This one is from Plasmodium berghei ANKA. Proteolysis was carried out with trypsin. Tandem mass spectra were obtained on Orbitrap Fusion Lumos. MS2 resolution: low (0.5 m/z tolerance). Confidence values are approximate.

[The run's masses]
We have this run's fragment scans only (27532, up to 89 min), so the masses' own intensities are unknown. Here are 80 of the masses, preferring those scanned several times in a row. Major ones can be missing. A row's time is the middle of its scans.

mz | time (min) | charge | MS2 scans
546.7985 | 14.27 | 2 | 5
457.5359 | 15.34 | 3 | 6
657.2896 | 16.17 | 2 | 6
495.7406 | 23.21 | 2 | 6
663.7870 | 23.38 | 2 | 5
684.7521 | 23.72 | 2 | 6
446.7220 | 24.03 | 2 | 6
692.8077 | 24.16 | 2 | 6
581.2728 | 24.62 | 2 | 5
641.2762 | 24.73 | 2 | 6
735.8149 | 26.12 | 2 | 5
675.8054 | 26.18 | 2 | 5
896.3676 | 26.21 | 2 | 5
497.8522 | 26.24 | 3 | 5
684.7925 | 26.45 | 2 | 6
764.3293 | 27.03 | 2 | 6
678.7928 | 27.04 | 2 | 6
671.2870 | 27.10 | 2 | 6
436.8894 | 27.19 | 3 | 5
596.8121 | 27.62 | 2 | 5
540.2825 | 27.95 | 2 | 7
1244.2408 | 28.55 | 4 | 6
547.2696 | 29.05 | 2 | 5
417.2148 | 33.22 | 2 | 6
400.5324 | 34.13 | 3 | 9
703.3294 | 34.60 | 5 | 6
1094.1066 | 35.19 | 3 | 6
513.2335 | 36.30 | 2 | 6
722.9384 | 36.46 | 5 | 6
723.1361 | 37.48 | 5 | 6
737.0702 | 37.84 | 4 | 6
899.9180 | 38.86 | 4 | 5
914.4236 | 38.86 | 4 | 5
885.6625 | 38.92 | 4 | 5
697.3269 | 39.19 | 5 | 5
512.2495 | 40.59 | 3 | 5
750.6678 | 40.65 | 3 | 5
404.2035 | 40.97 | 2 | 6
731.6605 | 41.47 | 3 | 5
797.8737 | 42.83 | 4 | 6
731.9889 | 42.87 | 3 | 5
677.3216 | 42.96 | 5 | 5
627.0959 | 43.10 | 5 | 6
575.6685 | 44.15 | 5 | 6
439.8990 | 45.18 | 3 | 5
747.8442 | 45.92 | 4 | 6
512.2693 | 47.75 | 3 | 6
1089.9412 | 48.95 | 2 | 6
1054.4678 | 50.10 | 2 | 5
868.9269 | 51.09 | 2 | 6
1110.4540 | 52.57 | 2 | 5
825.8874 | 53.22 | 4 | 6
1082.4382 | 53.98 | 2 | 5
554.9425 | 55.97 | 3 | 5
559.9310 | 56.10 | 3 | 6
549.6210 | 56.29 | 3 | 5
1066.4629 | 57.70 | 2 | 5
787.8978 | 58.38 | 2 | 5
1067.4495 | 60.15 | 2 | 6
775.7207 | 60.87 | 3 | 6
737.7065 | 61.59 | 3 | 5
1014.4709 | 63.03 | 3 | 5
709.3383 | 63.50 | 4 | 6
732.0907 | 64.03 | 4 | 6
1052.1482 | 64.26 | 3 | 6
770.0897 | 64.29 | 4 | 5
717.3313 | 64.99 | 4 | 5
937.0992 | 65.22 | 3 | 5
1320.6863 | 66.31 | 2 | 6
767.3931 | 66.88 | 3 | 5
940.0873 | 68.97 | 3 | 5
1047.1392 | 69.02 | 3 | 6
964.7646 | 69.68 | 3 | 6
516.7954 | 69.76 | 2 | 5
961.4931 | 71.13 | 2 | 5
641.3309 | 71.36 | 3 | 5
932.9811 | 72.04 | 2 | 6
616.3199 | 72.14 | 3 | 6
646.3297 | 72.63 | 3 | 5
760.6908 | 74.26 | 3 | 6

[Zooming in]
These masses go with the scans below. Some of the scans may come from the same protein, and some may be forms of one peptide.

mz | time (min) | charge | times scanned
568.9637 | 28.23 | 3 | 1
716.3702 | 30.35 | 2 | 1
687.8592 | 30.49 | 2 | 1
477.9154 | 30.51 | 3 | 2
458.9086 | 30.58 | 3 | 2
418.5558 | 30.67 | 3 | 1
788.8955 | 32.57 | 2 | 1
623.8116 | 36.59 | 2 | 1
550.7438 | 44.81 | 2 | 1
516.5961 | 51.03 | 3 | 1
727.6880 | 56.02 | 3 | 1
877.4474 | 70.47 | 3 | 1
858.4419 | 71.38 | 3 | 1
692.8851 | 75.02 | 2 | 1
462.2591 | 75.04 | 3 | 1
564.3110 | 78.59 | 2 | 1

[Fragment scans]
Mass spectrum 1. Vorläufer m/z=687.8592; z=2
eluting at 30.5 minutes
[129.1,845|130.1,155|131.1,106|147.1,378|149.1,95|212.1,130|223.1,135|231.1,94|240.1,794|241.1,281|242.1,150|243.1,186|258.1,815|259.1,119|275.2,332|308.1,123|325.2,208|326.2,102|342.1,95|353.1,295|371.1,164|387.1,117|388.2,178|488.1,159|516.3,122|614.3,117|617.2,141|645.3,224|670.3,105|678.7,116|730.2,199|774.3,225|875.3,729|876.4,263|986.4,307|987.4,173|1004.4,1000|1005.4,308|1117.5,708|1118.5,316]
Labelled peaks:
y1	147.1
y2	275.2
y3	388.2
y4	516.3
y5	645.3
y6	774.3
y7	875.3
y8	1004.4
y9	1117.5
b2	258.1
b3	371.1
b6	730.2
y1-H2O	129.1
b2-H2O	240.1
b3-H2O	353.1
precursor-H2O²⁺	678.7
y7 iso1	876.4
y8 iso1	1005.4
y9 iso1	1118.5
Candidate: EQIETEEQIKK
How sure: 0.99

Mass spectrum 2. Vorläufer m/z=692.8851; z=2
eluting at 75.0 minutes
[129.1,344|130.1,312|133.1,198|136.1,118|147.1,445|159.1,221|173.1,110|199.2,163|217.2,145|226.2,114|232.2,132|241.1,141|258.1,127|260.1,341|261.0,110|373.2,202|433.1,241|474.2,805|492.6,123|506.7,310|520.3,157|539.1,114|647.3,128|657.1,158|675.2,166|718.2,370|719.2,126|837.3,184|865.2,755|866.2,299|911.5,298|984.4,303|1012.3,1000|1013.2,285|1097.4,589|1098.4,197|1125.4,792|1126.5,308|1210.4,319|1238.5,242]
Labelled peaks:
y1	147.1
y2	260.1
y3	373.2
y4	520.3
y7	911.5
b2	258.1
b4	474.2
b6	718.2
b7	865.2
b7²⁺	433.1
b8	1012.3
b8²⁺	506.7
b9	1125.4
b10	1238.5
b2-NH3	241.1
a7	837.3
b6 iso1	719.2
b7 iso1	866.2
b8 iso1	1013.2
b9 iso1	1126.5
Candidate: TRTDPFFFLIK
How sure: 0.99

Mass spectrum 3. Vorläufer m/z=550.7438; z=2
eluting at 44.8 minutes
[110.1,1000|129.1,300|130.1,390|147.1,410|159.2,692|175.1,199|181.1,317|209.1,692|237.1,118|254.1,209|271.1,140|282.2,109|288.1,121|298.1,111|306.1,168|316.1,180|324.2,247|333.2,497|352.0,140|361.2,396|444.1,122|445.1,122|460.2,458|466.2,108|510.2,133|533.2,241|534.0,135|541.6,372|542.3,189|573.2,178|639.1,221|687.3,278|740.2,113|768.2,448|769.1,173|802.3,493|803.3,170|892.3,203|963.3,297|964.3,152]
Labelled peaks:
y1	147.1
y2	333.2
y6	892.3
y7	963.3
b2	209.1
b3	324.2
b4	510.2
b5	639.1
b6	768.2
y1-H2O	129.1
y2-NH3	316.1
y3-H2O	444.1
y3-NH3	445.1
y4-H2O	573.2
b3-H2O	306.1
a2	181.1
a6	740.2
precursor-H2O²⁺	541.6
Imm-W	159.2
b6 iso1	769.1
y7 iso1	964.3
Candidate: HADWEEWK
How sure: 0.99

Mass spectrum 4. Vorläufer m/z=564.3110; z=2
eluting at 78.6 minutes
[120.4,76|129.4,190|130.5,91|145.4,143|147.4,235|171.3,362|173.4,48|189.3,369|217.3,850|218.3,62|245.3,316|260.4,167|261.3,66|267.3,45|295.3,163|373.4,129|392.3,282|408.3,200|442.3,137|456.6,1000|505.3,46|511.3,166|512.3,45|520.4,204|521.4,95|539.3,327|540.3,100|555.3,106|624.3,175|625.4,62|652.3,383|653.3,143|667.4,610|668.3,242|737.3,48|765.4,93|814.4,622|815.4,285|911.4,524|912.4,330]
Compared with scan 2, the neutral mass is about 257.15 Da lighter. Shared peaks include that scan's y1, y2, y3, y4 and y7. Moved by the same mass: scan 2's b4 to 217.3 (b2 here).
Labelled peaks:
y1	147.4
y2	260.4
y3	373.4
y4	520.4
y5	667.4
y6	814.4
y7	911.4
y7²⁺	456.6
b2	217.3
b6-H2O	737.3
a2	189.3
precursor-H2O²⁺	555.3
y4 iso1	521.4
y5 iso1	668.3
y6 iso1	815.4
y7 iso1	912.4
Candidate: TDPFFFLIK
How sure: 0.99

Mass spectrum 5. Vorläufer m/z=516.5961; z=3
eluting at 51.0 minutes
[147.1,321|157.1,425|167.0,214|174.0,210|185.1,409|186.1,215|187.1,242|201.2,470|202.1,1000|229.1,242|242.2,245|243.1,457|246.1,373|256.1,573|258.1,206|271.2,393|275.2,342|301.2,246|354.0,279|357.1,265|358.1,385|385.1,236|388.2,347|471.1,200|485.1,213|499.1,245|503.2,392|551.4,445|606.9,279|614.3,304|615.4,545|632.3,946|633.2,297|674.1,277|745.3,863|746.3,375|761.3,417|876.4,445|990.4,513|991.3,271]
Labelled peaks:
y1	147.1
y2	275.2
y3	388.2
y4	503.2
y5	632.3
y6	745.3
y7	876.4
y8	990.4
y11²⁺	674.1
b2	202.1
b3	301.2
y2-NH3	258.1
y4-H2O	485.1
a2	174.0
y5 iso1	633.2
y6 iso1	746.3
y8 iso1	991.3
Candidate: SNVEQNMIEDLKK
How sure: 0.99

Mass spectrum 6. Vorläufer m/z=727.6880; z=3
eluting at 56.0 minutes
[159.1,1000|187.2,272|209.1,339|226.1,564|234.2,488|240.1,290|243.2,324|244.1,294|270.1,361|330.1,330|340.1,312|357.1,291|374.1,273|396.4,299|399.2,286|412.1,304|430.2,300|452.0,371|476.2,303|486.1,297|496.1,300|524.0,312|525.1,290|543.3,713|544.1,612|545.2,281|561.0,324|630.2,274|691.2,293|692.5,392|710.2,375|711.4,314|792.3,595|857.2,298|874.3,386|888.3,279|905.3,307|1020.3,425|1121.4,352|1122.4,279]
Labelled peaks:
y2	234.2
y4	476.2
y6	691.2
y7	792.3
y8	905.3
y9	1020.3
y10	1121.4
y10²⁺	561.0
b2	243.2
b3	374.1
b7	874.3
y8-NH3	888.3
b3-NH3	357.1
b4-NH3	486.1
b7-NH3	857.2
b10-NH3²⁺ or b10-H2O²⁺	630.2
Imm-W	159.1
y10 iso1	1122.4
Candidate: NKMEQDQWTDITSKLESK
How sure: 0.99

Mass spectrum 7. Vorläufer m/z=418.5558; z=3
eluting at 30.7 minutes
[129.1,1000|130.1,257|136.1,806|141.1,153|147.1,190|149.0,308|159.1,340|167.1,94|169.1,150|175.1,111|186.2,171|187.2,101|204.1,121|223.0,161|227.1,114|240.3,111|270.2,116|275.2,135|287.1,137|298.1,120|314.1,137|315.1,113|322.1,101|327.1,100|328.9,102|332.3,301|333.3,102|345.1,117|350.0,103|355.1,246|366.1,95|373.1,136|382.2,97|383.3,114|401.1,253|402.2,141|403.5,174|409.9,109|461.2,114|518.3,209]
Labelled peaks:
y1	147.1
y2	275.2
y3	461.2
y1-H2O	129.1
Imm-Y	136.1
Imm-W	159.1
Candidate: [+57.0215]-LKEDSYWKK
How sure: 0.20
Could also be: LKEDSYWK[+57.0215]K - 0.15; LKE[+57.0215]DSYWKK - 0.05
The site of the modification is ambiguous.

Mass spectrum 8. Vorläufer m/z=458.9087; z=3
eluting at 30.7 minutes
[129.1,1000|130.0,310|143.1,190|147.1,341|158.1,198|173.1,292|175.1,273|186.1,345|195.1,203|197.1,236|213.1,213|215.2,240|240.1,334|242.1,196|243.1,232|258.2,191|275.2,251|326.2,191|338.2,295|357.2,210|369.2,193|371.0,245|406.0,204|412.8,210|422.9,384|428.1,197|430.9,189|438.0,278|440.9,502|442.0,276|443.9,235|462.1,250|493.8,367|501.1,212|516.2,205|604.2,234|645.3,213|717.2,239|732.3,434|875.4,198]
The same neutral mass as scan 1, at another charge and at about the same time. The peaks in common include scan 1's b3, y1, y2, y4, y5 and y7.
Labelled peaks:
y1	147.1
y2	275.2
y4	516.2
y5	645.3
y7	875.4
b3	371.0
b3²⁺	186.1
y1-H2O	129.1
b2-H2O	240.1
b2 or y2-NH3	258.2
y8-H2O²⁺ or b8²⁺	493.8
Candidate: EQIETEEQIKK
How sure: 0.99

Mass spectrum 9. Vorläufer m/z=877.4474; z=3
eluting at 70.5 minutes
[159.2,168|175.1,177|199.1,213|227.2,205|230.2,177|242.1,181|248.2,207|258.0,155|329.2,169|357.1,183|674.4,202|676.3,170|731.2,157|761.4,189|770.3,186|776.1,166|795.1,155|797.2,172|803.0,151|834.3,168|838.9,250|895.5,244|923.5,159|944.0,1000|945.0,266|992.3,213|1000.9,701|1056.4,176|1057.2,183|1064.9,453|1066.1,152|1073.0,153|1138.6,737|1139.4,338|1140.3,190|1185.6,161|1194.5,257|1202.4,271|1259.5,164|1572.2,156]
Labelled peaks:
y1	175.1
y11²⁺	731.2
y13²⁺	838.9
y14²⁺	895.5
y15²⁺	944.0
y16²⁺	1000.9
y17²⁺	1064.9
y18²⁺	1138.6
y19²⁺	1202.4
y20²⁺	1259.5
b2	227.2
y5-H2O	676.3
a2	199.1
Candidate: ILQFQNPLSENNPLRD[+57.0215]ENYLR
How sure: 0.30
Could also be: ILQFQNPLSENNPLRDE[+57.0215]NYLR - 0.25; ILQFQNPLSE[+57.0215]NNPLRDENYLR - 0.15
The site of the modification is ambiguous.

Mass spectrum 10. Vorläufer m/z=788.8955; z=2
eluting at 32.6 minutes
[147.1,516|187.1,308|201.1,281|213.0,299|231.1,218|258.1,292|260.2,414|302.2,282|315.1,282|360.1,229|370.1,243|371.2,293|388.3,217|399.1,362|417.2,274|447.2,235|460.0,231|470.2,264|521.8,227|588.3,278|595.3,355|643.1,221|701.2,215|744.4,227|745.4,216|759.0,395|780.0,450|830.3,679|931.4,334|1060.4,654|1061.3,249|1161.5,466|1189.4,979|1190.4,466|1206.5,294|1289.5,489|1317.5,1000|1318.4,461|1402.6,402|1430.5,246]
Labelled peaks:
y1	147.1
y2	260.2
y3	388.3
y11	1402.6
b4	460.0
b5	588.3
b6	701.2
b7	830.3
b8	931.4
b9	1060.4
b10	1189.4
b10²⁺	595.3
b11	1317.5
b12	1430.5
y3-H2O	370.1
y3-NH3	371.2
b9-H2O²⁺	521.8
precursor-H2O²⁺	780.0
b9 iso1	1061.3
b10 iso1	1190.4
b11 iso1	1318.4
Candidate: SSREQIETEEQIK
How sure: 0.99

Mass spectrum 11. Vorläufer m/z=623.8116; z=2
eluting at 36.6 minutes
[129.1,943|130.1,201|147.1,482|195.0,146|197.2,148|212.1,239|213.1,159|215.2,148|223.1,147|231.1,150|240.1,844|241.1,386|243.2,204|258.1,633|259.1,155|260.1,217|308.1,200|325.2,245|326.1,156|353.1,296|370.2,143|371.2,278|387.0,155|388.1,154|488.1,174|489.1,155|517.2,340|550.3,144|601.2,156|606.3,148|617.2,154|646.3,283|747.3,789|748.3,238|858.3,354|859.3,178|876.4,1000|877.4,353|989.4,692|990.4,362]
Compared with scan 1, the neutral mass is about 128.10 Da lighter. Shared peaks include that scan's b2 and y1. Shifted by that mass: scan 1's y3 to 260.1 (y2 here), y4 to 388.1 (y3 here), y5 to 517.2 (y4 here), y6 to 646.3 (y5 here), y7 to 747.3 (y6 here).
Labelled peaks:
y1	147.1
y2	260.1
y3	388.1
y4	517.2
y5	646.3
y6	747.3
y7	876.4
y8	989.4
b2	258.1
b5	601.2
y1-H2O	129.1
y2-NH3	243.2
y3-H2O	370.2
b2-H2O	240.1
b3-H2O	353.1
b3 or y3-NH3	371.2
y6 iso1	748.3
y7 iso1	877.4
y8 iso1	990.4
Candidate: EQIETEEQIK
How sure: 0.99

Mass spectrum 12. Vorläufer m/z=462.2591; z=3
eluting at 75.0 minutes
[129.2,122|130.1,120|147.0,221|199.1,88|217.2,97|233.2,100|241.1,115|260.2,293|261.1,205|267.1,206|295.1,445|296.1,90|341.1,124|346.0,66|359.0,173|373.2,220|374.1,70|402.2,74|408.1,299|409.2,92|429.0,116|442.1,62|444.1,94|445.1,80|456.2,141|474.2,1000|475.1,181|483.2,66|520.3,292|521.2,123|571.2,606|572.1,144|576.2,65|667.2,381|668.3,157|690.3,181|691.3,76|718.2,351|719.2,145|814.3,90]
Same neutral mass as scan 2, in a different charge state and at about the same time. Shared peaks include that scan's b4, b6, y1, y2, y3 and y4.
Labelled peaks:
y1	147.0
y2	260.2
y3	373.2
y4	520.3
y5	667.2
y6	814.3
y6²⁺	408.1
b4	474.2
b5	571.2
b6	718.2
b2-NH3	241.1
b3-H2O	341.1
y3 iso1	374.1
b4 iso1	475.1
y4 iso1	521.2
b5 iso1	572.1
y5 iso1	668.3
b6 iso1	719.2
Candidate: TRTDPFFFLIK
How sure: 0.99

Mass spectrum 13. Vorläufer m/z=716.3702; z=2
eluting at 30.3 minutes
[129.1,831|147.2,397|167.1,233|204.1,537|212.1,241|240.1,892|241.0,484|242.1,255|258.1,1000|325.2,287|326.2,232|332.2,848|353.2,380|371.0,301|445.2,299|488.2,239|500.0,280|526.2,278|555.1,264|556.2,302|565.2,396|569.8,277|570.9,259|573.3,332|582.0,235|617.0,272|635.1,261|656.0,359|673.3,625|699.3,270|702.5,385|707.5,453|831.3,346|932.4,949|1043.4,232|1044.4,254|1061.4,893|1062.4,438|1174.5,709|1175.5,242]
Compared with scan 8, this peptide measures about 57.02 Da heavier. Shared peaks include that scan's b3 and y1. Shifted by that mass: scan 8's y2 to 332.2, y4 to 573.3, y5 to 702.5, y7 to 932.4.
Labelled peaks:
y1	147.2
y2	332.2
y3	445.2
y4	573.3
y5	702.5
y6	831.3
y7	932.4
y8	1061.4
y9	1174.5
b2	258.1
b3	371.0
b4	500.0
y1-H2O	129.1
y4-H2O	555.1
y8-H2O	1043.4
y8-NH3	1044.4
b2-H2O	240.1
b3-H2O	353.2
precursor-H2O²⁺	707.5
y8 iso1	1062.4
y9 iso1	1175.5
Candidate: EQIETEEQIK[+57.0215]K
How sure: 0.60
Could also be: EQIETEEQIKK[+57.0215] - 0.10
The site of the modification is ambiguous.

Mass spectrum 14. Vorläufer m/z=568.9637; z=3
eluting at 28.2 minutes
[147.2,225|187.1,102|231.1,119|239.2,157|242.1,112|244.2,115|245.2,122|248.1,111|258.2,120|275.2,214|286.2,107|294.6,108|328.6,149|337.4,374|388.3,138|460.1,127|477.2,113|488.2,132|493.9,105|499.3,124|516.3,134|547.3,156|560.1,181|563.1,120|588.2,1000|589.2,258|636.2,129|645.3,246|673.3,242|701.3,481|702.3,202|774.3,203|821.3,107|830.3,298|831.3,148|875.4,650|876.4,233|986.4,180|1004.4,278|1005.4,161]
Compared with scan 10, this peptide measures about 128.09 Da heavier. Shared peaks include scan 10's b4, b5, b6, b7 and y1. Shifted by that mass: scan 10's y2 to 388.3 (y3 here), y3 to 516.3 (y4 here).
Labelled peaks:
y1	147.2
y2	275.2
y3	388.3
y4	516.3
y5	645.3
y6	774.3
y7	875.4
y8	1004.4
b4	460.1
b5	588.2
b5²⁺	294.6
b6	701.3
b7	830.3
y2-NH3	258.2
y4-NH3	499.3
y8-H2O	986.4
y8-H2O²⁺	493.9
a6	673.3
precursor-H2O³⁺	563.1
b5 iso1	589.2
b6 iso1	702.3
b7 iso1	831.3
y7 iso1	876.4
y8 iso1	1005.4
Candidate: SSREQIETEEQIKK
How sure: 0.99

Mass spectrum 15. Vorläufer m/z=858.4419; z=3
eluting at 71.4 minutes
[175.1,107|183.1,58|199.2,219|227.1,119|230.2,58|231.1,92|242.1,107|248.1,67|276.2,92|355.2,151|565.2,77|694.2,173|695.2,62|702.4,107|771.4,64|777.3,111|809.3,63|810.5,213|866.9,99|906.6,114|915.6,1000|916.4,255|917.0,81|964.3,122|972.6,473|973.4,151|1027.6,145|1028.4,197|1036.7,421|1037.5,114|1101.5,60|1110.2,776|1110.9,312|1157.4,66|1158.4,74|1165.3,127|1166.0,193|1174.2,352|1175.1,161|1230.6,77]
Labelled peaks:
y1	175.1
y4	565.2
y5	694.2
y6	809.3
y11²⁺	702.4
y13²⁺	810.5
y14²⁺	866.9
y15²⁺	915.6
y16²⁺	972.6
y17²⁺	1036.7
y18²⁺	1110.2
y19²⁺	1174.2
y20²⁺	1230.6
b2	227.1
b3	355.2
y9-H2O	1157.4
y15-H2O²⁺	906.6
y17-H2O²⁺	1027.6
y19-H2O²⁺	1165.3
a2	199.2
y5 iso1	695.2
Candidate: ILQFQNPLSENNPLRDENYLR
How sure: 0.99

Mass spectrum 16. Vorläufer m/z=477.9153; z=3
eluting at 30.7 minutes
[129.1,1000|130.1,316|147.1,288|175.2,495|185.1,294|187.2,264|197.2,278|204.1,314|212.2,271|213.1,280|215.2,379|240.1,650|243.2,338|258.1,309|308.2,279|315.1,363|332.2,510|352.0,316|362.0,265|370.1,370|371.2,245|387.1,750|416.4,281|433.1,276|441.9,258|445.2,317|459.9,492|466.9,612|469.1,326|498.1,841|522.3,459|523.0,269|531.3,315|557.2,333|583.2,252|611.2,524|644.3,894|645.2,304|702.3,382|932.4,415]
Compared with scan 8, the neutral mass is about 57.02 Da heavier. Moved by the same mass: that scan's y1 to 204.1, y2 to 332.2, y5 to 702.3, y7 to 932.4.
Labelled peaks:
y1	204.1
y2	332.2
y3	445.2
y5	702.3
y5²⁺	352.0
y6²⁺	416.4
y7	932.4
y7²⁺	466.9
y8²⁺	531.3
b2	258.1
y1-NH3	187.2
b2-H2O	240.1
b5-H2O	583.2
Candidate: EQIETEEQIKK[+57.0215]
How sure: 0.55
Could also be: EQIETEEQIK[+57.0215]K - 0.20
The site of the modification is ambiguous.

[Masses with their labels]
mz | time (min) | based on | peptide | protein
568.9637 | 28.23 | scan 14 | SSREQIETEEQIKK | Tryptophan-rich protein (A0A509AJW4)
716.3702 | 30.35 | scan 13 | EQIETEEQIK[+57.0215]K (uncertain) | Tryptophan-rich protein (A0A509AJW4), if the peptide is right
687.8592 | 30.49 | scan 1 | EQIETEEQIKK | Tryptophan-rich protein (A0A509AJW4)
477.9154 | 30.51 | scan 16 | EQIETEEQIKK[+57.0215] (uncertain) | Tryptophan-rich protein (A0A509AJW4), if the peptide is right
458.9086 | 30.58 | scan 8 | EQIETEEQIKK | Tryptophan-rich protein (A0A509AJW4)
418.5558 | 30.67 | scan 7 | [+57.0215]-LKEDSYWKK (only a guess) | Tryptophan-rich protein (A0A509AJW4), if the peptide is right
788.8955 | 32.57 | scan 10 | SSREQIETEEQIK | Tryptophan-rich protein (A0A509AJW4)
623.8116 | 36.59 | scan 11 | EQIETEEQIK | Tryptophan-rich protein (A0A509AJW4)
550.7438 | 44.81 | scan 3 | HADWEEWK | Tryptophan-rich protein (A0A509AJW4)
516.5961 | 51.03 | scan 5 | SNVEQNMIEDLKK | Tryptophan-rich protein (A0A509AJW4)
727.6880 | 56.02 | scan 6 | NKMEQDQWTDITSKLESK | Tryptophan-rich protein (A0A509AJW4)
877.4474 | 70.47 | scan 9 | ILQFQNPLSENNPLRD[+57.0215]ENYLR (only a guess) | Tryptophan-rich protein (A0A509AJW4), if the peptide is right
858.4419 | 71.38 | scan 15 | ILQFQNPLSENNPLRDENYLR | Tryptophan-rich protein (A0A509AJW4)
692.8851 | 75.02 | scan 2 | TRTDPFFFLIK | Tryptophan-rich protein (A0A509AJW4)
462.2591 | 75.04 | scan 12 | TRTDPFFFLIK | Tryptophan-rich protein (A0A509AJW4)
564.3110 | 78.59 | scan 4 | TDPFFFLIK | Tryptophan-rich protein (A0A509AJW4)

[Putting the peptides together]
- Scans 1, 2, 3, 4, 5, 6, 8, 10, 11, 12, 14 and 15: 10 peptides of Tryptophan-rich protein (PBANKA_0623300, A0A509AJW4). These scans cover residues 51-71, 113-126, 205-217, 266-276, 286-303 and 309-316 of its 342 residues. Scans 7, 9, 13 and 16 may belong here too.